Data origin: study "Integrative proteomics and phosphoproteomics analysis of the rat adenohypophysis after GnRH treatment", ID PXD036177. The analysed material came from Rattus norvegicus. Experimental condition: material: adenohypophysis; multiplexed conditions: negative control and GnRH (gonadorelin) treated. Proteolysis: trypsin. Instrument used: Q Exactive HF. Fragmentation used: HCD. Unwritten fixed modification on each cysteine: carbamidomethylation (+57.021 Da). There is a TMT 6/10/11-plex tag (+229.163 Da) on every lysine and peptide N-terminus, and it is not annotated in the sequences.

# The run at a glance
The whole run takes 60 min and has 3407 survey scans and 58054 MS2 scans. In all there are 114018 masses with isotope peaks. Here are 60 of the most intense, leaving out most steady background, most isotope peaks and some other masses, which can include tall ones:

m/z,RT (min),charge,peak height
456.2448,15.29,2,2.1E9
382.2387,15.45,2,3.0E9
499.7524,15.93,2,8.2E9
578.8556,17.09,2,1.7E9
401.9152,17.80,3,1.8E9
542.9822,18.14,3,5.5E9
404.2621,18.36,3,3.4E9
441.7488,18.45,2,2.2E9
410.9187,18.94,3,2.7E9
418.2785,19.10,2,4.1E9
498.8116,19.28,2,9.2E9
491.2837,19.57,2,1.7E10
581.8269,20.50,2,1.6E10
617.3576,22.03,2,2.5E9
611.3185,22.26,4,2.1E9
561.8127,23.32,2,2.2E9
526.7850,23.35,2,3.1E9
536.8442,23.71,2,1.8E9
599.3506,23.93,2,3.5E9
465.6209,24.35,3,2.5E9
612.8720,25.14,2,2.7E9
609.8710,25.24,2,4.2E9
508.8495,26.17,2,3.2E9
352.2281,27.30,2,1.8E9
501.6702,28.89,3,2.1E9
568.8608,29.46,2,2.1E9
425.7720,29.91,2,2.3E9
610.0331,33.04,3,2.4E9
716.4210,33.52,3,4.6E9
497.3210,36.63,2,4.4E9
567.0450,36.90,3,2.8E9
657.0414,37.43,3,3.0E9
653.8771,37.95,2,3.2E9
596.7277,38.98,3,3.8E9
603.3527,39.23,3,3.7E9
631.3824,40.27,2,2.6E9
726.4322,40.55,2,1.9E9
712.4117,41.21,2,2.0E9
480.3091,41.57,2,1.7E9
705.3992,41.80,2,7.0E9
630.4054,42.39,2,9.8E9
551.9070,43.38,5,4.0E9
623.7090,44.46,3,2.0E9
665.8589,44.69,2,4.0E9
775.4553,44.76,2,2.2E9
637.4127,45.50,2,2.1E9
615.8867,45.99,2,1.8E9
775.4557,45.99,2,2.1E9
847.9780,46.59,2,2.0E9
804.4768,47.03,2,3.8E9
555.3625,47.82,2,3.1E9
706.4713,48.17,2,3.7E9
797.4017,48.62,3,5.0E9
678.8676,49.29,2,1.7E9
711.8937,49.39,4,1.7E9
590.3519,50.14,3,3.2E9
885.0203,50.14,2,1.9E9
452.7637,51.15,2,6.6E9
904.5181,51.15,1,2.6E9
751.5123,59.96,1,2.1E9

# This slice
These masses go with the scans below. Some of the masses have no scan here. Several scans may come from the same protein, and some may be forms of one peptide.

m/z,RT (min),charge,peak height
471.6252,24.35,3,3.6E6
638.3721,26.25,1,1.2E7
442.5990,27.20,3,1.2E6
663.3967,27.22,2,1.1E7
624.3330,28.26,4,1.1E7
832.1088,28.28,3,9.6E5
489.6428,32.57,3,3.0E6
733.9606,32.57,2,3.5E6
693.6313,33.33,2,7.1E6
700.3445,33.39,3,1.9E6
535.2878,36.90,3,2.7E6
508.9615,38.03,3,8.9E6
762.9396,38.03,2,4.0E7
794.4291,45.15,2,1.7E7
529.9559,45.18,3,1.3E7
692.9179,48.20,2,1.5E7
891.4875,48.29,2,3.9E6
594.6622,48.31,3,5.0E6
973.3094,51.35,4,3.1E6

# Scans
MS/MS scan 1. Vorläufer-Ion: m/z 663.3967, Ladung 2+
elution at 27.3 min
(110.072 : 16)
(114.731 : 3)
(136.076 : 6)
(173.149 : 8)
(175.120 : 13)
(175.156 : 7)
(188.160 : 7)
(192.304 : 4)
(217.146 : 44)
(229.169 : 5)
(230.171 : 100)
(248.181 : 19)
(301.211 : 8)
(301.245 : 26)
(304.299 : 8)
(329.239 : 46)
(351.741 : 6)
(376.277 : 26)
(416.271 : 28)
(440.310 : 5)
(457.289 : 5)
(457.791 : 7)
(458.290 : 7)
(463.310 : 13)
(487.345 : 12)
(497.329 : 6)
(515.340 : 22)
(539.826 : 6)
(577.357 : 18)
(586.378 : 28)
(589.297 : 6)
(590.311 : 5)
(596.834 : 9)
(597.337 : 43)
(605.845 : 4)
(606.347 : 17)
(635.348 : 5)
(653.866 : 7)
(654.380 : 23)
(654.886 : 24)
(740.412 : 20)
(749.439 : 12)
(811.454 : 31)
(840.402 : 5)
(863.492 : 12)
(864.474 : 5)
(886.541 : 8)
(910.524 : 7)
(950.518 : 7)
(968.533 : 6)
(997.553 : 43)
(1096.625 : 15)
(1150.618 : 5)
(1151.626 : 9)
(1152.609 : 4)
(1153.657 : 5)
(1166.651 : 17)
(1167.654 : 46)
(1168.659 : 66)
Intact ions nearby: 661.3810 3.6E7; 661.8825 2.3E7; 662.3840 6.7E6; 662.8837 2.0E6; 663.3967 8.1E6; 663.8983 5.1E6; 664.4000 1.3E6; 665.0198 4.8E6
Proposed sequence: VSVAYNSK
Posterior probability: 0.99
Next best: none in contention
From: Coagulation factor IX (F9, P16296)
Assignments:
(110.072 : 16) <unknown>
(114.731 : 3) <unknown>
(136.076 : 6) <imm(Y)>
(173.149 : 8) <unknown>
(175.120 : 13) <unknown>
(175.156 : 7) <unknown>
(188.160 : 7) <unknown>
(192.304 : 4) <unknown>
(217.146 : 44) <unknown>
(229.169 : 5) <unknown>
(230.171 : 100) <cleaved tag>
(248.181 : 19) <unknown>
(301.211 : 8) <unknown>
(301.245 : 26) <a1>
(304.299 : 8) <unknown>
(329.239 : 46) <b1>
(351.741 : 6) <unknown>
(376.277 : 26) <y1>
(416.271 : 28) <b2>
(440.310 : 5) <unknown>
(457.289 : 5) <unknown>
(457.791 : 7) <unknown>
(458.290 : 7) <unknown>
(463.310 : 13) <y2>
(487.345 : 12) <a3>
(497.329 : 6) <b3-H2O>
(515.340 : 22) <b3>
(539.826 : 6) <unknown>
(577.357 : 18) <y3>
(586.378 : 28) <b4>
(589.297 : 6) <unknown>
(590.311 : 5) <unknown>
(596.834 : 9) <unknown>
(597.337 : 43) <unknown>
(605.845 : 4) <unknown>
(606.347 : 17) <unknown>
(635.348 : 5) <unknown>
(653.866 : 7) <unknown>
(654.380 : 23) <unknown>
(654.886 : 24) <parent-NH3^2+>
(740.412 : 20) <y4>
(749.439 : 12) <b5>
(811.454 : 31) <y5>
(840.402 : 5) <unknown>
(863.492 : 12) <b6>
(864.474 : 5) <unknown>
(886.541 : 8) <unknown>
(910.524 : 7) <y6>
(950.518 : 7) <b7>
(968.533 : 6) <unknown>
(997.553 : 43) <y7>
(1096.625 : 15) <unknown>
(1150.618 : 5) <unknown>
(1151.626 : 9) <unknown>
(1152.609 : 4) <unknown>
(1153.657 : 5) <unknown>
(1166.651 : 17) <unknown>
(1167.654 : 46) <unknown>
(1168.659 : 66) <unknown>

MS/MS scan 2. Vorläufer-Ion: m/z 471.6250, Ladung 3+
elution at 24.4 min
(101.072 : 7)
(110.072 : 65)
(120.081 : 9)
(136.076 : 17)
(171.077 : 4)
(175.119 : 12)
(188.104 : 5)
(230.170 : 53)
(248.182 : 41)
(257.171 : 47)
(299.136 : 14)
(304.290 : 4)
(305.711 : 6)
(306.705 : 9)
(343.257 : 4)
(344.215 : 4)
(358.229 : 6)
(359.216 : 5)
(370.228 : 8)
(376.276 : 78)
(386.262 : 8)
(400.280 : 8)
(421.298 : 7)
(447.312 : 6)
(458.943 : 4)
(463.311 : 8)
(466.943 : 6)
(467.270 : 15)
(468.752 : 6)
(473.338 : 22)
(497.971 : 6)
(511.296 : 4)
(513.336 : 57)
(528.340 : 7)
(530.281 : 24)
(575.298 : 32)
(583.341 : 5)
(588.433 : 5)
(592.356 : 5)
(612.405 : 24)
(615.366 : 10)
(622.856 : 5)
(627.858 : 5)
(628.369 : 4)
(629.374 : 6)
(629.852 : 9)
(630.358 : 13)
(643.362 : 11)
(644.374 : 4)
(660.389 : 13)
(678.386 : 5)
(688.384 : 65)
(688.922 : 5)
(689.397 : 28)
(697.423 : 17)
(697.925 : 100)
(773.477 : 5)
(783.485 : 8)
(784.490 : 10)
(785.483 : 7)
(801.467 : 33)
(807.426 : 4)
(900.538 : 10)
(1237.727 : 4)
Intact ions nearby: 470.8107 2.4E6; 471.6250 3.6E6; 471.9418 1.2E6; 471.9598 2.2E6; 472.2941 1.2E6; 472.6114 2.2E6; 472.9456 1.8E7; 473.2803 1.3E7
Proposed sequence: NSSGLIVHK
Posterior probability: 0.99
Next best: none in contention
From: Zinc finger protein 62 (Zfp62, A0A8I6GD67)
Assignments:
(101.072 : 7) <unknown>
(110.072 : 65) <imm(H)>
(120.081 : 9) <unknown>
(136.076 : 17) <unknown>
(171.077 : 4) <unknown>
(175.119 : 12) <unknown>
(188.104 : 5) <unknown>
(230.170 : 53) <cleaved tag>
(248.182 : 41) <unknown>
(257.171 : 47) <y2^2+>
(299.136 : 14) <unknown>
(304.290 : 4) <unknown>
(305.711 : 6) <unknown>
(306.705 : 9) <y3^2+>
(343.257 : 4) <unknown>
(344.215 : 4) <b1>
(358.229 : 6) <unknown>
(359.216 : 5) <unknown>
(370.228 : 8) <unknown>
(376.276 : 78) <y1>
(386.262 : 8) <unknown>
(400.280 : 8) <unknown>
(421.298 : 7) <unknown>
(447.312 : 6) <unknown>
(458.943 : 4) <unknown>
(463.311 : 8) <unknown>
(466.943 : 6) <unknown>
(467.270 : 15) <unknown>
(468.752 : 6) <unknown>
(473.338 : 22) <unknown>
(497.971 : 6) <unknown>
(511.296 : 4) <unknown>
(513.336 : 57) <y2>
(528.340 : 7) <unknown>
(530.281 : 24) <unknown>
(575.298 : 32) <b4>
(583.341 : 5) <unknown>
(588.433 : 5) <unknown>
(592.356 : 5) <unknown>
(612.405 : 24) <y3>
(615.366 : 10) <unknown>
(622.856 : 5) <unknown>
(627.858 : 5) <unknown>
(628.369 : 4) <unknown>
(629.374 : 6) <unknown>
(629.852 : 9) <unknown>
(630.358 : 13) <unknown>
(643.362 : 11) <unknown>
(644.374 : 4) <unknown>
(660.389 : 13) <a5>
(678.386 : 5) <unknown>
(688.384 : 65) <b5>
(688.922 : 5) <unknown>
(689.397 : 28) <unknown>
(697.423 : 17) <unknown>
(697.925 : 100) <unknown>
(773.477 : 5) <a6>
(783.485 : 8) <unknown>
(784.490 : 10) <unknown>
(785.483 : 7) <unknown>
(801.467 : 33) <b6>
(807.426 : 4) <unknown>
(900.538 : 10) <b7>
(1237.727 : 4) <unknown>

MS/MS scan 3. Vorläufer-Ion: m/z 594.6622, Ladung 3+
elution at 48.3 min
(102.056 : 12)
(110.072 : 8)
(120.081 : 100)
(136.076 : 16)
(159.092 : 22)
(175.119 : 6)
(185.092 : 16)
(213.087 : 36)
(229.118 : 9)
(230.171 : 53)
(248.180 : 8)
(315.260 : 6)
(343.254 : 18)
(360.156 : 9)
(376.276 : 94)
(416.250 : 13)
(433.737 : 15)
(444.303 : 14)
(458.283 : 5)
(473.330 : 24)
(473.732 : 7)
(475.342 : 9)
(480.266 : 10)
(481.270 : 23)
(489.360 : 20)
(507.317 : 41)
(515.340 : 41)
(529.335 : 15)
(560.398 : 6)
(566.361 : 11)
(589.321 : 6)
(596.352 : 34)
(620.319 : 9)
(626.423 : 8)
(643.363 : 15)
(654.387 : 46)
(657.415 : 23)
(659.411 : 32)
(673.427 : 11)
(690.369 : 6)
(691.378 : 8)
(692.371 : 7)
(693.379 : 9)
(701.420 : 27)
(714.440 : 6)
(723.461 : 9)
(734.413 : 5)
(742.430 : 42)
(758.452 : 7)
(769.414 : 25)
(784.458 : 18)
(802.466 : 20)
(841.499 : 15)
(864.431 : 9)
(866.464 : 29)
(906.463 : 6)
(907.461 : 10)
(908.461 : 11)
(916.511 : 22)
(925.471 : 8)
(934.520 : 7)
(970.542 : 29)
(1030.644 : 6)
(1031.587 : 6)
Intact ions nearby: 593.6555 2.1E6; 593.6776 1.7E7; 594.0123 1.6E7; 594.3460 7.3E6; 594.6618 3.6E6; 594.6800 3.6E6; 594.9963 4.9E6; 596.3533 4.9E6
Proposed sequence: LTAWTNPDFMK
Posterior probability: 0.99
Next best: none in contention
From: Serpin family B member 9 (Serpinb9, A0A8I6A0T8)
Assignments:
(102.056 : 12) <unknown>
(110.072 : 8) <unknown>
(120.081 : 100) <imm(F)>
(136.076 : 16) <unknown>
(159.092 : 22) <imm(W)>
(175.119 : 6) <unknown>
(185.092 : 16) <int(PD-CO)>
(213.087 : 36) <int(PD)>
(229.118 : 9) <unknown>
(230.171 : 53) <cleaved tag>
(248.180 : 8) <unknown>
(315.260 : 6) <a1>
(343.254 : 18) <b1>
(360.156 : 9) <int(PDF)>
(376.276 : 94) <y1>
(416.250 : 13) <unknown>
(433.737 : 15) <y5^2+>
(444.303 : 14) <b2>
(458.283 : 5) <unknown>
(473.330 : 24) <unknown>
(473.732 : 7) <unknown>
(475.342 : 9) <unknown>
(480.266 : 10) <unknown>
(481.270 : 23) <unknown>
(489.360 : 20) <unknown>
(507.317 : 41) <y2>
(515.340 : 41) <b3>
(529.335 : 15) <unknown>
(560.398 : 6) <unknown>
(566.361 : 11) <unknown>
(589.321 : 6) <unknown>
(596.352 : 34) <unknown>
(620.319 : 9) <unknown>
(626.423 : 8) <unknown>
(643.363 : 15) <unknown>
(654.387 : 46) <y3>
(657.415 : 23) <unknown>
(659.411 : 32) <unknown>
(673.427 : 11) <a4>
(690.369 : 6) <unknown>
(691.378 : 8) <unknown>
(692.371 : 7) <unknown>
(693.379 : 9) <unknown>
(701.420 : 27) <b4>
(714.440 : 6) <unknown>
(723.461 : 9) <unknown>
(734.413 : 5) <unknown>
(742.430 : 42) <unknown>
(758.452 : 7) <unknown>
(769.414 : 25) <y4>
(784.458 : 18) <b5-H2O>
(802.466 : 20) <b5>
(841.499 : 15) <unknown>
(864.431 : 9) <unknown>
(866.464 : 29) <y5>
(906.463 : 6) <unknown>
(907.461 : 10) <unknown>
(908.461 : 11) <unknown>
(916.511 : 22) <b6>
(925.471 : 8) <unknown>
(934.520 : 7) <unknown>
(970.542 : 29) <unknown>
(1030.644 : 6) <unknown>
(1031.587 : 6) <unknown>

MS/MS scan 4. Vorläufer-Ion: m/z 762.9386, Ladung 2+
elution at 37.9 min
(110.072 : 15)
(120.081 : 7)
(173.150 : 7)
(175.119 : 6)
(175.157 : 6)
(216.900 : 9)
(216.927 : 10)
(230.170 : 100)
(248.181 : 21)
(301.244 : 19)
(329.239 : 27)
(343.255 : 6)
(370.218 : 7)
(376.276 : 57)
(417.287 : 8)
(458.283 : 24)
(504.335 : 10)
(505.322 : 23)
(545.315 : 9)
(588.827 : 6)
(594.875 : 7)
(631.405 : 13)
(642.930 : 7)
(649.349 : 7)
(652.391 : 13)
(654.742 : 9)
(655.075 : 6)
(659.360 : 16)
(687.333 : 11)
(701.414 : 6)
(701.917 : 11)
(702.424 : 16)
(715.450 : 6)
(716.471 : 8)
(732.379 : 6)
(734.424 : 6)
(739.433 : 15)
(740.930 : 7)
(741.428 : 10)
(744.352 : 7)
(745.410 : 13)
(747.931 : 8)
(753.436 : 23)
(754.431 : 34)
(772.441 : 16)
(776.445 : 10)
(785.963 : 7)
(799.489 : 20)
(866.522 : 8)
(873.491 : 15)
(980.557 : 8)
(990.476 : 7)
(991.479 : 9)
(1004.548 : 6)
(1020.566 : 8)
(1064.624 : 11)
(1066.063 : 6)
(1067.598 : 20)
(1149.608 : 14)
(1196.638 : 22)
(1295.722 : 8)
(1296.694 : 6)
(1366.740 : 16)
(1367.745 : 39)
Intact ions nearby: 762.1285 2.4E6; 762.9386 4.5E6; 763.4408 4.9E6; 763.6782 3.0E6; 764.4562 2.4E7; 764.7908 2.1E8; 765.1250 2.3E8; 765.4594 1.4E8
Proposed sequence: VESNLTFEK
Posterior probability: 0.99
Next best: none in contention
From: Serpin family B member 9 (Serpinb9, A0A8I6A0T8)
Assignments:
(110.072 : 15) <unknown>
(120.081 : 7) <imm(F)>
(173.150 : 7) <unknown>
(175.119 : 6) <unknown>
(175.157 : 6) <unknown>
(216.900 : 9) <unknown>
(216.927 : 10) <unknown>
(230.170 : 100) <cleaved tag>
(248.181 : 21) <unknown>
(301.244 : 19) <a1>
(329.239 : 27) <b1>
(343.255 : 6) <unknown>
(370.218 : 7) <unknown>
(376.276 : 57) <y1>
(417.287 : 8) <unknown>
(458.283 : 24) <b2>
(504.335 : 10) <unknown>
(505.322 : 23) <y2>
(545.315 : 9) <b3>
(588.827 : 6) <unknown>
(594.875 : 7) <unknown>
(631.405 : 13) <unknown>
(642.930 : 7) <unknown>
(649.349 : 7) <unknown>
(652.391 : 13) <y3>
(654.742 : 9) <unknown>
(655.075 : 6) <unknown>
(659.360 : 16) <b4>
(687.333 : 11) <unknown>
(701.414 : 6) <unknown>
(701.917 : 11) <unknown>
(702.424 : 16) <unknown>
(715.450 : 6) <unknown>
(716.471 : 8) <unknown>
(732.379 : 6) <unknown>
(734.424 : 6) <unknown>
(739.433 : 15) <unknown>
(740.930 : 7) <unknown>
(741.428 : 10) <unknown>
(744.352 : 7) <unknown>
(745.410 : 13) <unknown>
(747.931 : 8) <unknown>
(753.436 : 23) <y4>
(754.431 : 34) <parent-NH3^2+>
(772.441 : 16) <b5>
(776.445 : 10) <unknown>
(785.963 : 7) <unknown>
(799.489 : 20) <unknown>
(866.522 : 8) <y5>
(873.491 : 15) <b6>
(980.557 : 8) <y6>
(990.476 : 7) <unknown>
(991.479 : 9) <unknown>
(1004.548 : 6) <unknown>
(1020.566 : 8) <b7>
(1064.624 : 11) <unknown>
(1066.063 : 6) <unknown>
(1067.598 : 20) <y7>
(1149.608 : 14) <b8>
(1196.638 : 22) <y8>
(1295.722 : 8) <unknown>
(1296.694 : 6) <unknown>
(1366.740 : 16) <unknown>
(1367.745 : 39) <unknown>

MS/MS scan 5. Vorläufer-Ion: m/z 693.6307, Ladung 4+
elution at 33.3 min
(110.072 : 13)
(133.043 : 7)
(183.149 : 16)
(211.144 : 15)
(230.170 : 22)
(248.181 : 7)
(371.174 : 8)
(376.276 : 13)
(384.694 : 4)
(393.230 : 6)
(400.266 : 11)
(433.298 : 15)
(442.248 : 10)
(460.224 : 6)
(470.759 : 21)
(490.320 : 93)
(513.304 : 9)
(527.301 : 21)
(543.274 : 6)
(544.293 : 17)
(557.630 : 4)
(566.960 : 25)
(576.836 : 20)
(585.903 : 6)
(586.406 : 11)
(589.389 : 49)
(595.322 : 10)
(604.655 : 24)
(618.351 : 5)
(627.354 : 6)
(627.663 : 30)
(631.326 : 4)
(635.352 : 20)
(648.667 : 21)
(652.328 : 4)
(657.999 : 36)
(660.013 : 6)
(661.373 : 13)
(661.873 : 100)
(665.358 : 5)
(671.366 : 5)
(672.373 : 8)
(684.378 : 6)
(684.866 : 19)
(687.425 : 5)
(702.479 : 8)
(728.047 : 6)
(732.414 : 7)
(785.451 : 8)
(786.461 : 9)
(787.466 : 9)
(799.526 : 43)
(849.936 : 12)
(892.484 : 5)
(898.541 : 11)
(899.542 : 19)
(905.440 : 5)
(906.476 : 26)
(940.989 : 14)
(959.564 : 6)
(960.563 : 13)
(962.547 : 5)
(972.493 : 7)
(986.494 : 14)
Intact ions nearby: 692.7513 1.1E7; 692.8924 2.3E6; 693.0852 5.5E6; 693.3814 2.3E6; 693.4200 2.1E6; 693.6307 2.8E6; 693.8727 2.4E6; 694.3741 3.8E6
Proposed sequence: AAGDSHSGKPTCALCPLVGGK at M+1
Posterior probability: 0.99
Next best: none in contention
From: E3 ubiquitin-protein ligase TRIM56 (Trim56, A6J044)
Assignments:
(110.072 : 13) <imm(H)>
(133.043 : 7) <imm(C(cam))>
(183.149 : 16) <int(PL-CO)>
(211.144 : 15) <int(PL)>
(230.170 : 22) <cleaved tag>
(248.181 : 7) <unknown>
(371.174 : 8) <int(LCP)>
(376.276 : 13) <y1>
(384.694 : 4) <b6^2+>
(393.230 : 6) <unknown>
(400.266 : 11) <y6^2+>
(433.298 : 15) <y2>
(442.248 : 10) <unknown>
(460.224 : 6) <unknown>
(470.759 : 21) <unknown>
(490.320 : 93) <y3>
(513.304 : 9) <unknown>
(527.301 : 21) <unknown>
(543.274 : 6) <unknown>
(544.293 : 17) <b4>
(557.630 : 4) <unknown>
(566.960 : 25) <b13^3+>
(576.836 : 20) <unknown>
(585.903 : 6) <unknown>
(586.406 : 11) <unknown>
(589.389 : 49) <y4>
(595.322 : 10) <unknown>
(604.655 : 24) <b14^3+>
(618.351 : 5) <unknown>
(627.354 : 6) <unknown>
(627.663 : 30) <unknown>
(631.326 : 4) <b5>
(635.352 : 20) <b9^2+>
(648.667 : 21) <unknown>
(652.328 : 4) <unknown>
(657.999 : 36) <b15^3+>
(660.013 : 6) <unknown>
(661.373 : 13) <unknown>
(661.873 : 100) <unknown>
(665.358 : 5) <unknown>
(671.366 : 5) <unknown>
(672.373 : 8) <unknown>
(684.378 : 6) <unknown>
(684.866 : 19) <unknown>
(687.425 : 5) <unknown>
(702.479 : 8) <y5>
(728.047 : 6) <b17^3+>
(732.414 : 7) <unknown>
(785.451 : 8) <unknown>
(786.461 : 9) <unknown>
(787.466 : 9) <unknown>
(799.526 : 43) <y6>
(849.936 : 12) <b13^2+>
(892.484 : 5) <unknown>
(898.541 : 11) <unknown>
(899.542 : 19) <unknown>
(905.440 : 5) <unknown>
(906.476 : 26) <b14^2+>
(940.989 : 14) <unknown>
(959.564 : 6) <y7>
(960.563 : 13) <y7 M+1>
(962.547 : 5) <unknown>
(972.493 : 7) <unknown>
(986.494 : 14) <b15^2+>

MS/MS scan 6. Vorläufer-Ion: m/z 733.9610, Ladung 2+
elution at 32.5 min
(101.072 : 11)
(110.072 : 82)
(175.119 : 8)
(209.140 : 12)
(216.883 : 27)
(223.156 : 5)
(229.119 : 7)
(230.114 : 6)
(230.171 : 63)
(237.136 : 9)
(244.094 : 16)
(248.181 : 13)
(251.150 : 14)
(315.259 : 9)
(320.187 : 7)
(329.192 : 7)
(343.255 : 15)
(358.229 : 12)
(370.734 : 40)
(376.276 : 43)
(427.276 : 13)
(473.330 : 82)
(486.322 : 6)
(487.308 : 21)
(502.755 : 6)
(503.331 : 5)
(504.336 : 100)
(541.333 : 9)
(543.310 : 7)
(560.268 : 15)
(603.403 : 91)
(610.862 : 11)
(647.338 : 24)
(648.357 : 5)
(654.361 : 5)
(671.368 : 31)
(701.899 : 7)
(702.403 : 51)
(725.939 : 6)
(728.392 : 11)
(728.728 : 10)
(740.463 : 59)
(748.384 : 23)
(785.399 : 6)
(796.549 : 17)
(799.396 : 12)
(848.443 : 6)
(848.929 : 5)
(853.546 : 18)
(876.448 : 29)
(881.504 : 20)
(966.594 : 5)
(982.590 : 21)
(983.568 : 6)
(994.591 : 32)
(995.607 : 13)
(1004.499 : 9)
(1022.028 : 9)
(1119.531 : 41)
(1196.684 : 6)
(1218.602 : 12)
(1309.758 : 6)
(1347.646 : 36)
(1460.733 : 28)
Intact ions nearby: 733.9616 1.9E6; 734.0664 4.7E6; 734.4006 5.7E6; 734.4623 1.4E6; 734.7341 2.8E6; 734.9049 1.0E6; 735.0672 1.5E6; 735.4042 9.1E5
Proposed sequence: QGGAQPLIPK
Posterior probability: 0.99
Next best: none in contention
From: E3 ubiquitin-protein ligase TRIM56 (Trim56, A6J044)
Assignments:
(101.072 : 11) <imm(Q)>
(110.072 : 82) <unknown>
(175.119 : 8) <unknown>
(209.140 : 12) <unknown>
(216.883 : 27) <unknown>
(223.156 : 5) <unknown>
(229.119 : 7) <unknown>
(230.114 : 6) <unknown>
(230.171 : 63) <cleaved tag>
(237.136 : 9) <unknown>
(244.094 : 16) <unknown>
(248.181 : 13) <unknown>
(251.150 : 14) <unknown>
(315.259 : 9) <unknown>
(320.187 : 7) <unknown>
(329.192 : 7) <unknown>
(343.255 : 15) <unknown>
(358.229 : 12) <b1>
(370.734 : 40) <unknown>
(376.276 : 43) <y1>
(427.276 : 13) <unknown>
(473.330 : 82) <y2>
(486.322 : 6) <unknown>
(487.308 : 21) <unknown>
(502.755 : 6) <unknown>
(503.331 : 5) <unknown>
(504.336 : 100) <unknown>
(541.333 : 9) <unknown>
(543.310 : 7) <b4>
(560.268 : 15) <unknown>
(603.403 : 91) <unknown>
(610.862 : 11) <unknown>
(647.338 : 24) <unknown>
(648.357 : 5) <unknown>
(654.361 : 5) <unknown>
(671.368 : 31) <b5>
(701.899 : 7) <unknown>
(702.403 : 51) <unknown>
(725.939 : 6) <unknown>
(728.392 : 11) <unknown>
(728.728 : 10) <unknown>
(740.463 : 59) <unknown>
(748.384 : 23) <unknown>
(785.399 : 6) <unknown>
(796.549 : 17) <y5>
(799.396 : 12) <unknown>
(848.443 : 6) <unknown>
(848.929 : 5) <unknown>
(853.546 : 18) <unknown>
(876.448 : 29) <unknown>
(881.504 : 20) <b7>
(966.594 : 5) <a8>
(982.590 : 21) <unknown>
(983.568 : 6) <unknown>
(994.591 : 32) <b8>
(995.607 : 13) <unknown>
(1004.499 : 9) <unknown>
(1022.028 : 9) <unknown>
(1119.531 : 41) <unknown>
(1196.684 : 6) <unknown>
(1218.602 : 12) <unknown>
(1309.758 : 6) <unknown>
(1347.646 : 36) <unknown>
(1460.733 : 28) <unknown>
Apparently also in the isolation window: IGSCTQQDVELHVQK, charge 3, m/z 734.07; its peaks: b3 487.308, y2 504.336, y3 603.403, b4 647.338, y4 740.463, b5 748.384, y5 853.546, b6 876.448, y6 982.590, b7 1004.499, b8 1119.531, y8 1196.684, b9 1218.602, b10 1347.646, b11 1460.733

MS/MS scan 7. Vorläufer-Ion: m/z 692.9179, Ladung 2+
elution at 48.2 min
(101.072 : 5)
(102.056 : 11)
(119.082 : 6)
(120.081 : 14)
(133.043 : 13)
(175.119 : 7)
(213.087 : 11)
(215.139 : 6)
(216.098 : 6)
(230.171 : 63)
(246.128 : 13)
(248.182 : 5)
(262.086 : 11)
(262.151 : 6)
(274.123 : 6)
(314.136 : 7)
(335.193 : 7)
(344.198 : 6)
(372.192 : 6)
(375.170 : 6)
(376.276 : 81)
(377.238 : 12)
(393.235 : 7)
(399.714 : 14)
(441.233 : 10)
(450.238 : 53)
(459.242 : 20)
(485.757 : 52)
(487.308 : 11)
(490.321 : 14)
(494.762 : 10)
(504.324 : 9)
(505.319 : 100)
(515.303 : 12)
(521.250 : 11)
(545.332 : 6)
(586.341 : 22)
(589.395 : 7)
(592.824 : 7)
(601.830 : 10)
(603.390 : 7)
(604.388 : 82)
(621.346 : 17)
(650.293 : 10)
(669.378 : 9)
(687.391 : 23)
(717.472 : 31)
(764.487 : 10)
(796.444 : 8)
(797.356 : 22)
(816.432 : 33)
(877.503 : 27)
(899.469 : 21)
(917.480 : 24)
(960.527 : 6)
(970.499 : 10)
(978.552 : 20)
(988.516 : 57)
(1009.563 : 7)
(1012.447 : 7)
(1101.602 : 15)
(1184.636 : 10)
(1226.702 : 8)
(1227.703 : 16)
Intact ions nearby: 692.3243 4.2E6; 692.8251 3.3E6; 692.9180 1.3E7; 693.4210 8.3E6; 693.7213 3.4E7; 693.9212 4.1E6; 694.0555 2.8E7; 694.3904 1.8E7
Proposed sequence: YLDLFQK
Posterior probability: 0.90
Next best: none in contention
From: Exostosin-like 2 (Extl2, F7F8T0)
Assignments:
(101.072 : 5) <imm(Q)>
(102.056 : 11) <unknown>
(119.082 : 6) <unknown>
(120.081 : 14) <imm(F)>
(133.043 : 13) <unknown>
(175.119 : 7) <unknown>
(213.087 : 11) <unknown>
(215.139 : 6) <unknown>
(216.098 : 6) <unknown>
(230.171 : 63) <cleaved tag>
(246.128 : 13) <unknown>
(248.182 : 5) <unknown>
(262.086 : 11) <unknown>
(262.151 : 6) <unknown>
(274.123 : 6) <unknown>
(314.136 : 7) <unknown>
(335.193 : 7) <unknown>
(344.198 : 6) <unknown>
(372.192 : 6) <unknown>
(375.170 : 6) <unknown>
(376.276 : 81) <y1>
(377.238 : 12) <unknown>
(393.235 : 7) <b1>
(399.714 : 14) <unknown>
(441.233 : 10) <unknown>
(450.238 : 53) <unknown>
(459.242 : 20) <unknown>
(485.757 : 52) <unknown>
(487.308 : 11) <y2-NH3>
(490.321 : 14) <unknown>
(494.762 : 10) <unknown>
(504.324 : 9) <unknown>
(505.319 : 100) <unknown>
(515.303 : 12) <unknown>
(521.250 : 11) <unknown>
(545.332 : 6) <unknown>
(586.341 : 22) <unknown>
(589.395 : 7) <unknown>
(592.824 : 7) <unknown>
(601.830 : 10) <unknown>
(603.390 : 7) <unknown>
(604.388 : 82) <unknown>
(621.346 : 17) <b3>
(650.293 : 10) <unknown>
(669.378 : 9) <unknown>
(687.391 : 23) <unknown>
(717.472 : 31) <unknown>
(764.487 : 10) <y4>
(796.444 : 8) <unknown>
(797.356 : 22) <unknown>
(816.432 : 33) <unknown>
(877.503 : 27) <unknown>
(899.469 : 21) <unknown>
(917.480 : 24) <unknown>
(960.527 : 6) <unknown>
(970.499 : 10) <unknown>
(978.552 : 20) <unknown>
(988.516 : 57) <unknown>
(1009.563 : 7) <b6>
(1012.447 : 7) <unknown>
(1101.602 : 15) <unknown>
(1184.636 : 10) <unknown>
(1226.702 : 8) <unknown>
(1227.703 : 16) <unknown>
Apparently also in the isolation window: VGEATETALTCLVEK, charge 3, m/z 693.72; its peaks: y2 505.319, b3 515.303, b4 586.341, y3 604.388, b5 687.391, y4 717.472, b6 816.432, y5 877.503, b7 917.480, y6 978.552, b8 988.516, b9 1101.602

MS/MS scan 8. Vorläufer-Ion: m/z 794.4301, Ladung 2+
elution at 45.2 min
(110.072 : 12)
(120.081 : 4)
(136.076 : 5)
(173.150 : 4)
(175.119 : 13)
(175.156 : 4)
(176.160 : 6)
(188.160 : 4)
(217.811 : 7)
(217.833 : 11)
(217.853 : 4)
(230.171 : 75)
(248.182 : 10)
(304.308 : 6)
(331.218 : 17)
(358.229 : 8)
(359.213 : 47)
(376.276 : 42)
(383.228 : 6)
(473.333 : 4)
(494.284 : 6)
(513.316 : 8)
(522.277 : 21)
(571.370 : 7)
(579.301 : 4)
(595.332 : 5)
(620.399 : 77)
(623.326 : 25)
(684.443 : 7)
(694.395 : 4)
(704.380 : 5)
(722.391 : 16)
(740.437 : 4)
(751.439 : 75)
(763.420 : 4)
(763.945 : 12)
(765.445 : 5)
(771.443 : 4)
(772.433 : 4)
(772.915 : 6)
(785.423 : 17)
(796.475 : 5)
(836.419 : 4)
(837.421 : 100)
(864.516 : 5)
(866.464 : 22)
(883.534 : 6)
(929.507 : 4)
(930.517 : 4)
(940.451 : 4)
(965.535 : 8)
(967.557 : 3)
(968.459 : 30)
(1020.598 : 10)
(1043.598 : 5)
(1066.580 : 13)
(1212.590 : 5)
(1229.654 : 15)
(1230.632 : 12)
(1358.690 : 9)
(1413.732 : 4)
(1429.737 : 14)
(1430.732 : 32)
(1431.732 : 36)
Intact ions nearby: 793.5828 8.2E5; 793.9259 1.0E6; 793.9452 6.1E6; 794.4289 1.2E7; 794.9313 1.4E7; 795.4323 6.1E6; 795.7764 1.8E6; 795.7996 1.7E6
Proposed sequence: EYTVDMPFK
Posterior probability: 0.99
Next best: none in contention
From: Serpin family B member 9 (Serpinb9, A0A8I6A0T8)
Assignments:
(110.072 : 12) <unknown>
(120.081 : 4) <imm(F)>
(136.076 : 5) <imm(Y)>
(173.150 : 4) <unknown>
(175.119 : 13) <unknown>
(175.156 : 4) <unknown>
(176.160 : 6) <unknown>
(188.160 : 4) <unknown>
(217.811 : 7) <unknown>
(217.833 : 11) <unknown>
(217.853 : 4) <unknown>
(230.171 : 75) <cleaved tag>
(248.182 : 10) <unknown>
(304.308 : 6) <unknown>
(331.218 : 17) <a1>
(358.229 : 8) <unknown>
(359.213 : 47) <b1>
(376.276 : 42) <y1>
(383.228 : 6) <unknown>
(473.333 : 4) <unknown>
(494.284 : 6) <a2>
(513.316 : 8) <unknown>
(522.277 : 21) <b2>
(571.370 : 7) <unknown>
(579.301 : 4) <unknown>
(595.332 : 5) <a3>
(620.399 : 77) <y3>
(623.326 : 25) <b3>
(684.443 : 7) <unknown>
(694.395 : 4) <a4>
(704.380 : 5) <b4-H2O>
(722.391 : 16) <b4>
(740.437 : 4) <unknown>
(751.439 : 75) <y4>
(763.420 : 4) <unknown>
(763.945 : 12) <unknown>
(765.445 : 5) <unknown>
(771.443 : 4) <unknown>
(772.433 : 4) <unknown>
(772.915 : 6) <unknown>
(785.423 : 17) <parent-H2O^2+>
(796.475 : 5) <unknown>
(836.419 : 4) <unknown>
(837.421 : 100) <b5>
(864.516 : 5) <unknown>
(866.464 : 22) <y5>
(883.534 : 6) <unknown>
(929.507 : 4) <unknown>
(930.517 : 4) <unknown>
(940.451 : 4) <unknown>
(965.535 : 8) <y6>
(967.557 : 3) <unknown>
(968.459 : 30) <b6>
(1020.598 : 10) <unknown>
(1043.598 : 5) <unknown>
(1066.580 : 13) <y7>
(1212.590 : 5) <b8>
(1229.654 : 15) <y8>
(1230.632 : 12) <unknown>
(1358.690 : 9) <unknown>
(1413.732 : 4) <unknown>
(1429.737 : 14) <unknown>
(1430.732 : 32) <unknown>
(1431.732 : 36) <unknown>

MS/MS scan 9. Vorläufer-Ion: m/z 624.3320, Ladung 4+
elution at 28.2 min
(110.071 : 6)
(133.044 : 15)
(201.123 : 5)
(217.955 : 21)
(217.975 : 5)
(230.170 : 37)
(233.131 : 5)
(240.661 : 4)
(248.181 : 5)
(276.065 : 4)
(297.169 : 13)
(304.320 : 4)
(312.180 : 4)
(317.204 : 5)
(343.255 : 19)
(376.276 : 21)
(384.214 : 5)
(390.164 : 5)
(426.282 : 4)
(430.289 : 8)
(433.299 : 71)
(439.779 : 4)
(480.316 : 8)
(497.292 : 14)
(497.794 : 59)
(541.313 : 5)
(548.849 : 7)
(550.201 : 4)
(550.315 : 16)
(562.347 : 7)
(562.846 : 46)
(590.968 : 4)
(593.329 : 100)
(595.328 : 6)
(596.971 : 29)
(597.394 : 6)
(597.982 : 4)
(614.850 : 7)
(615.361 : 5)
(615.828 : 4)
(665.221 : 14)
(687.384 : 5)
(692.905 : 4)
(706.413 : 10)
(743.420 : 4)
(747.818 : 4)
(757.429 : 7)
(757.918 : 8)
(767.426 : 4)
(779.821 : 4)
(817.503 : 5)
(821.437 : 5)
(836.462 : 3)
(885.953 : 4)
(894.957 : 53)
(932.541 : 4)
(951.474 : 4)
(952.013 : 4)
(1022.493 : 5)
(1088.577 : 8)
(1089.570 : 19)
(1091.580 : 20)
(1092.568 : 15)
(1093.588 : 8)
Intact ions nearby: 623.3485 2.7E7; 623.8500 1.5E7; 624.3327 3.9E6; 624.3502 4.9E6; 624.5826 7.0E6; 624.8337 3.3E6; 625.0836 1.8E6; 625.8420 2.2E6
Proposed sequence: IHTGEKPYECDICGK
Posterior probability: 0.99
Next best: none in contention
From: Zinc finger protein 62 (Zfp62, A0A8I6GD67)
Assignments:
(110.071 : 6) <imm(H)>
(133.044 : 15) <imm(C(cam))>
(201.123 : 5) <unknown>
(217.955 : 21) <unknown>
(217.975 : 5) <unknown>
(230.170 : 37) <cleaved tag>
(233.131 : 5) <unknown>
(240.661 : 4) <b2^2+>
(248.181 : 5) <unknown>
(276.065 : 4) <int(CD)>
(297.169 : 13) <y3^2+>
(304.320 : 4) <unknown>
(312.180 : 4) <unknown>
(317.204 : 5) <unknown>
(343.255 : 19) <b1>
(376.276 : 21) <y1>
(384.214 : 5) <b5^2+>
(390.164 : 5) <int(PYE)>
(426.282 : 4) <unknown>
(430.289 : 8) <unknown>
(433.299 : 71) <y2>
(439.779 : 4) <unknown>
(480.316 : 8) <b2>
(497.292 : 14) <unknown>
(497.794 : 59) <unknown>
(541.313 : 5) <unknown>
(548.849 : 7) <unknown>
(550.201 : 4) <int(PYEC)>
(550.315 : 16) <unknown>
(562.347 : 7) <unknown>
(562.846 : 46) <b6^2+>
(590.968 : 4) <unknown>
(593.329 : 100) <y3>
(595.328 : 6) <unknown>
(596.971 : 29) <b11^3+>
(597.394 : 6) <unknown>
(597.982 : 4) <unknown>
(614.850 : 7) <unknown>
(615.361 : 5) <unknown>
(615.828 : 4) <unknown>
(665.221 : 14) <int(PYECD)>
(687.384 : 5) <unknown>
(692.905 : 4) <b8^2+>
(706.413 : 10) <y4>
(743.420 : 4) <unknown>
(747.818 : 4) <unknown>
(757.429 : 7) <b9^2+>
(757.918 : 8) <unknown>
(767.426 : 4) <b5>
(779.821 : 4) <unknown>
(817.503 : 5) <unknown>
(821.437 : 5) <y5>
(836.462 : 3) <unknown>
(885.953 : 4) <b11-H2O^2+>
(894.957 : 53) <b11^2+>
(932.541 : 4) <unknown>
(951.474 : 4) <unknown>
(952.013 : 4) <unknown>
(1022.493 : 5) <unknown>
(1088.577 : 8) <unknown>
(1089.570 : 19) <unknown>
(1091.580 : 20) <unknown>
(1092.568 : 15) <unknown>
(1093.588 : 8) <unknown>

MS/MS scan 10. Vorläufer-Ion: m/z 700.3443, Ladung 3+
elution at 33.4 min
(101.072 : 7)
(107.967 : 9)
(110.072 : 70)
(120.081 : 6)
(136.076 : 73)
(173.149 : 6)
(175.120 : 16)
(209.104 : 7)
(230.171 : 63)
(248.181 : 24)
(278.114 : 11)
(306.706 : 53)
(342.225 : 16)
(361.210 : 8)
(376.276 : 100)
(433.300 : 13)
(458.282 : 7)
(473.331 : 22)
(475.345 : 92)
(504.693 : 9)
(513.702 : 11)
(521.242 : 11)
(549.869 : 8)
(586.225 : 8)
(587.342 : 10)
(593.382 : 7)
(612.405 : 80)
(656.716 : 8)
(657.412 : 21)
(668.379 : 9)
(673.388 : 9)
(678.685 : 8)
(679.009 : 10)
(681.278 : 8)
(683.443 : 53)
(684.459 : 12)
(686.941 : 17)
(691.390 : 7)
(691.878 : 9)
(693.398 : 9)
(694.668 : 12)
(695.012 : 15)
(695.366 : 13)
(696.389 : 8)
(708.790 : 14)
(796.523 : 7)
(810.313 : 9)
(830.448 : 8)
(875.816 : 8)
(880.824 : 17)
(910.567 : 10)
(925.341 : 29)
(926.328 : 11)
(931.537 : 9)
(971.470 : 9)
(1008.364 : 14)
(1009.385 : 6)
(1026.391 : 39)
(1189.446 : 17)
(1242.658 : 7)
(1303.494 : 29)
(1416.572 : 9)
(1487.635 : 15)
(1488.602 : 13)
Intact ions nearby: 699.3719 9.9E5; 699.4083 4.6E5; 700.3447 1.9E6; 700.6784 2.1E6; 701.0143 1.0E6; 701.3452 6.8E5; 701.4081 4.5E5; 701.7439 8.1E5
Proposed sequence: MCCEDTYNLAHVK
Posterior probability: 0.99
Next best: none in contention
From: Serpin family B member 9 (Serpinb9, A0A8I6A0T8)
Assignments:
(101.072 : 7) <unknown>
(107.967 : 9) <unknown>
(110.072 : 70) <imm(H)>
(120.081 : 6) <unknown>
(136.076 : 73) <imm(Y)>
(173.149 : 6) <unknown>
(175.120 : 16) <unknown>
(209.104 : 7) <int(AH)>
(230.171 : 63) <cleaved tag>
(248.181 : 24) <unknown>
(278.114 : 11) <int(YN)>
(306.706 : 53) <y3^2+>
(342.225 : 16) <y4^2+>
(361.210 : 8) <b1>
(376.276 : 100) <y1>
(433.300 : 13) <unknown>
(458.282 : 7) <unknown>
(473.331 : 22) <unknown>
(475.345 : 92) <y2>
(504.693 : 9) <unknown>
(513.702 : 11) <unknown>
(521.242 : 11) <b2>
(549.869 : 8) <unknown>
(586.225 : 8) <unknown>
(587.342 : 10) <unknown>
(593.382 : 7) <unknown>
(612.405 : 80) <y3>
(656.716 : 8) <unknown>
(657.412 : 21) <unknown>
(668.379 : 9) <unknown>
(673.388 : 9) <unknown>
(678.685 : 8) <unknown>
(679.009 : 10) <unknown>
(681.278 : 8) <b3>
(683.443 : 53) <y4>
(684.459 : 12) <unknown>
(686.941 : 17) <unknown>
(691.390 : 7) <unknown>
(691.878 : 9) <unknown>
(693.398 : 9) <unknown>
(694.668 : 12) <parent-NH3^3+>
(695.012 : 15) <unknown>
(695.366 : 13) <unknown>
(696.389 : 8) <unknown>
(708.790 : 14) <unknown>
(796.523 : 7) <y5>
(810.313 : 9) <b4>
(830.448 : 8) <unknown>
(875.816 : 8) <unknown>
(880.824 : 17) <unknown>
(910.567 : 10) <y6>
(925.341 : 29) <b5>
(926.328 : 11) <unknown>
(931.537 : 9) <unknown>
(971.470 : 9) <unknown>
(1008.364 : 14) <unknown>
(1009.385 : 6) <unknown>
(1026.391 : 39) <b6>
(1189.446 : 17) <b7>
(1242.658 : 7) <unknown>
(1303.494 : 29) <b8>
(1416.572 : 9) <b9>
(1487.635 : 15) <b10>
(1488.602 : 13) <unknown>

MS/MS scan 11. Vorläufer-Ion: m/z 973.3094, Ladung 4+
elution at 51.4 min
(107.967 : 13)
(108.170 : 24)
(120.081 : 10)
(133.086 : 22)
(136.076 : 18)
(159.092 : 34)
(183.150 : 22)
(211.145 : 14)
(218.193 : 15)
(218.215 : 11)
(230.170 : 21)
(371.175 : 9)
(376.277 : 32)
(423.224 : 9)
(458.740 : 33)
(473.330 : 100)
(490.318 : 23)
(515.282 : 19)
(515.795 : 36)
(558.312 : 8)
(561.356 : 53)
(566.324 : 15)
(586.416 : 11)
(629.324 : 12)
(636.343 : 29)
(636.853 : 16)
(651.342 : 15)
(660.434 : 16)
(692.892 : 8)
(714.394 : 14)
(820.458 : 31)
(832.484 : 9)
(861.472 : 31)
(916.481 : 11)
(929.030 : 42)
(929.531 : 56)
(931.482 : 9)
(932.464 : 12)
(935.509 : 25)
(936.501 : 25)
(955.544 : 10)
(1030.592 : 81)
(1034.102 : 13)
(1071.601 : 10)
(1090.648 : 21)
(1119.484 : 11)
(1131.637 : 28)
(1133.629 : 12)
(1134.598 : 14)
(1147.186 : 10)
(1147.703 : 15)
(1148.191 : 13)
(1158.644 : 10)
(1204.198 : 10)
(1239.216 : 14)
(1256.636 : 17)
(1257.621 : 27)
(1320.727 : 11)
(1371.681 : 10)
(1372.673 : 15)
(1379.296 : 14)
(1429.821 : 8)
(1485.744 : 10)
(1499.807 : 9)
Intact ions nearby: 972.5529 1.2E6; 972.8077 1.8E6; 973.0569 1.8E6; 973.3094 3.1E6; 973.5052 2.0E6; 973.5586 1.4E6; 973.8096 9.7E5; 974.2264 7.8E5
Proposed sequence: YSHDIALLELDKPLILNSYVTPICVANK at M+3
Posterior probability: 0.98
Next best: none in contention
From: Coagulation factor IX (F9, P16296)
Assignments:
(107.967 : 13) <unknown>
(108.170 : 24) <unknown>
(120.081 : 10) <unknown>
(133.086 : 22) <unknown>
(136.076 : 18) <imm(Y)>
(159.092 : 34) <unknown>
(183.150 : 22) <int(PL-CO)>
(211.145 : 14) <int(PL)>
(218.193 : 15) <unknown>
(218.215 : 11) <unknown>
(230.170 : 21) <cleaved tag>
(371.175 : 9) <int(PIC)>
(376.277 : 32) <y1>
(423.224 : 9) <b5^2+>
(458.740 : 33) <b6^2+>
(473.330 : 100) <unknown>
(490.318 : 23) <y2>
(515.282 : 19) <b7^2+>
(515.795 : 36) <y7^2+>
(558.312 : 8) <unknown>
(561.356 : 53) <y3>
(566.324 : 15) <y8^2+>
(586.416 : 11) <unknown>
(629.324 : 12) <unknown>
(636.343 : 29) <b9^2+>
(636.853 : 16) <unknown>
(651.342 : 15) <unknown>
(660.434 : 16) <y4>
(692.892 : 8) <b10^2+>
(714.394 : 14) <unknown>
(820.458 : 31) <y5>
(832.484 : 9) <unknown>
(861.472 : 31) <unknown>
(916.481 : 11) <b6>
(929.030 : 42) <b12^2+>
(929.531 : 56) <b12^2+ M+1>
(931.482 : 9) <unknown>
(932.464 : 12) <unknown>
(935.509 : 25) <unknown>
(936.501 : 25) <unknown>
(955.544 : 10) <unknown>
(1030.592 : 81) <y7>
(1034.102 : 13) <b14^2+>
(1071.601 : 10) <unknown>
(1090.648 : 21) <b15^2+>
(1119.484 : 11) <unknown>
(1131.637 : 28) <y8>
(1133.629 : 12) <unknown>
(1134.598 : 14) <unknown>
(1147.186 : 10) <b16^2+>
(1147.703 : 15) <unknown>
(1148.191 : 13) <unknown>
(1158.644 : 10) <unknown>
(1204.198 : 10) <b17^2+>
(1239.216 : 14) <b18-NH3^2+>
(1256.636 : 17) <unknown>
(1257.621 : 27) <unknown>
(1320.727 : 11) <b19-NH3^2+>
(1371.681 : 10) <unknown>
(1372.673 : 15) <unknown>
(1379.296 : 14) <unknown>
(1429.821 : 8) <y21^2+>
(1485.744 : 10) <unknown>
(1499.807 : 9) <b11>

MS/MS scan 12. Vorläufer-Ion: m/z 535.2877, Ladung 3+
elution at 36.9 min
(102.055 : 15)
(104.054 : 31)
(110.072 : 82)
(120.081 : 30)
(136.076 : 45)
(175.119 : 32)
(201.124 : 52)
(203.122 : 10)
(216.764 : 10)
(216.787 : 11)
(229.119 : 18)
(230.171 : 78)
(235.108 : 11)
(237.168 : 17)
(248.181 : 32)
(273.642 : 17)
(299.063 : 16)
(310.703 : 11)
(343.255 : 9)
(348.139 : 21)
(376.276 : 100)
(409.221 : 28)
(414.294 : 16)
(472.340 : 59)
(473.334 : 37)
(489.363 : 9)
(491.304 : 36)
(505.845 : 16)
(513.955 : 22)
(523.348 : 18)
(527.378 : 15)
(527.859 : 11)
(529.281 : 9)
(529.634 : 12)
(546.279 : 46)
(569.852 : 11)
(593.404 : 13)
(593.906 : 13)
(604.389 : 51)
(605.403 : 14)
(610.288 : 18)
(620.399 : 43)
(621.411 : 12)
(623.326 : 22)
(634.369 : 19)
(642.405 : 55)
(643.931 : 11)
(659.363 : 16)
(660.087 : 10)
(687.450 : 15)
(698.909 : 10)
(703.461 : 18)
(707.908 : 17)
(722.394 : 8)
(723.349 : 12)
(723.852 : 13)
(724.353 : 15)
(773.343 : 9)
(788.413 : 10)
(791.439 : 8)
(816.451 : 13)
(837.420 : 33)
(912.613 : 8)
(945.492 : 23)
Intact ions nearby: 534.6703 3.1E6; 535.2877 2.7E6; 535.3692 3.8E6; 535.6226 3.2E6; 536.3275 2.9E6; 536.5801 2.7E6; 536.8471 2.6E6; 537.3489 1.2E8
Against scan 8, the neutral mass is about 16.00 Da heavier. Recurring here: that scan's b3, b4, b5, y1 and y3.
Proposed sequence: EYTVDM[+15.9949]PFK
Posterior probability: 0.99
Next best: none in contention
From: Serpin family B member 9 (Serpinb9, A0A8I6A0T8)
Assignments:
(102.055 : 15) <imm(E)>
(104.054 : 31) <imm(M)>
(110.072 : 82) <unknown>
(120.081 : 30) <imm(F)>
(136.076 : 45) <imm(Y)>
(175.119 : 32) <unknown>
(201.124 : 52) <unknown>
(203.122 : 10) <unknown>
(216.764 : 10) <unknown>
(216.787 : 11) <unknown>
(229.119 : 18) <unknown>
(230.171 : 78) <cleaved tag>
(235.108 : 11) <unknown>
(237.168 : 17) <unknown>
(248.181 : 32) <unknown>
(273.642 : 17) <unknown>
(299.063 : 16) <unknown>
(310.703 : 11) <y3^2+>
(343.255 : 9) <unknown>
(348.139 : 21) <unknown>
(376.276 : 100) <y1>
(409.221 : 28) <unknown>
(414.294 : 16) <unknown>
(472.340 : 59) <unknown>
(473.334 : 37) <unknown>
(489.363 : 9) <unknown>
(491.304 : 36) <unknown>
(505.845 : 16) <unknown>
(513.955 : 22) <parent-CH4SO^3+>
(523.348 : 18) <y2>
(527.378 : 15) <unknown>
(527.859 : 11) <unknown>
(529.281 : 9) <parent-H2O^3+>
(529.634 : 12) <unknown>
(546.279 : 46) <unknown>
(569.852 : 11) <unknown>
(593.404 : 13) <unknown>
(593.906 : 13) <unknown>
(604.389 : 51) <unknown>
(605.403 : 14) <unknown>
(610.288 : 18) <unknown>
(620.399 : 43) <y3>
(621.411 : 12) <unknown>
(623.326 : 22) <b3>
(634.369 : 19) <unknown>
(642.405 : 55) <unknown>
(643.931 : 11) <unknown>
(659.363 : 16) <unknown>
(660.087 : 10) <unknown>
(687.450 : 15) <unknown>
(698.909 : 10) <unknown>
(703.461 : 18) <unknown>
(707.908 : 17) <unknown>
(722.394 : 8) <b4>
(723.349 : 12) <unknown>
(723.852 : 13) <unknown>
(724.353 : 15) <unknown>
(773.343 : 9) <unknown>
(788.413 : 10) <unknown>
(791.439 : 8) <unknown>
(816.451 : 13) <unknown>
(837.420 : 33) <b5>
(912.613 : 8) <unknown>
(945.492 : 23) <unknown>

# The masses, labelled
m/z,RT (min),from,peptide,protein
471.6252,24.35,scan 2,NSSGLIVHK,Zfp62
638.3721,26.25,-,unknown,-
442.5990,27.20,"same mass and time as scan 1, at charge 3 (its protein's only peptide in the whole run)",VSVAYNSK,F9 (rests on one peptide)
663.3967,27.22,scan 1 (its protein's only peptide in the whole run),VSVAYNSK,F9 (rests on one peptide)
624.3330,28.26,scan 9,IHTGEKPYECDICGK,Zfp62
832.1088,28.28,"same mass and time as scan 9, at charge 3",IHTGEKPYECDICGK,Zfp62
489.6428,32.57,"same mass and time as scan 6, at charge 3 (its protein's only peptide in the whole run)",QGGAQPLIPK,Trim56 (rests on one peptide)
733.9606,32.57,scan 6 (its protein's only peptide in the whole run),QGGAQPLIPK,Trim56 (rests on one peptide)
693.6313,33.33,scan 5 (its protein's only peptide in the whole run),AAGDSHSGKPTCALCPLVGGK at M+1,Trim56 (rests on one peptide)
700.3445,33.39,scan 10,MCCEDTYNLAHVK,Serpinb9
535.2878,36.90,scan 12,EYTVDM[+15.9949]PFK,Serpinb9
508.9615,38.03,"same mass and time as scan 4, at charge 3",VESNLTFEK,Serpinb9
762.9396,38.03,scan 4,VESNLTFEK,Serpinb9
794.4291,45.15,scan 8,EYTVDMPFK,Serpinb9
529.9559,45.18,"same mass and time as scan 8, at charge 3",EYTVDMPFK,Serpinb9
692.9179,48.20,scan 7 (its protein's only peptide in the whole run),YLDLFQK,Extl2 (rests on one peptide)
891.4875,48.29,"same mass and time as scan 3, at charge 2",LTAWTNPDFMK,Serpinb9
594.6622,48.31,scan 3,LTAWTNPDFMK,Serpinb9
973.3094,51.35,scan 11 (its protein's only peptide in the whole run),YSHDIALLELDKPLILNSYVTPICVANK at M+3,F9 (rests on one peptide)

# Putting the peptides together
- Scans 1 and 11: 2 peptides of Coagulation factor IX (F9, P16296). These scans cover residues 174-181 and 313-340 of its 462 residues.
- Scans 2 and 9: 2 peptides of Zinc finger protein 62 (Zfp62, A0A8I6GD67). These scans cover residues 267-281 and 369-377 of its 917 residues.
- Scans 3, 4, 8, 10 and 12: 4 peptides of Serpin family B member 9 (Serpinb9, A0A8I6A0T8). These scans cover residues 200-208, 220-232 and 264-283 of its 396 residues.
- Scans 5 and 6: 2 peptides of E3 ubiquitin-protein ligase TRIM56 (Trim56, A6J044). These scans cover residues 90-110 and 406-415 of its 734 residues.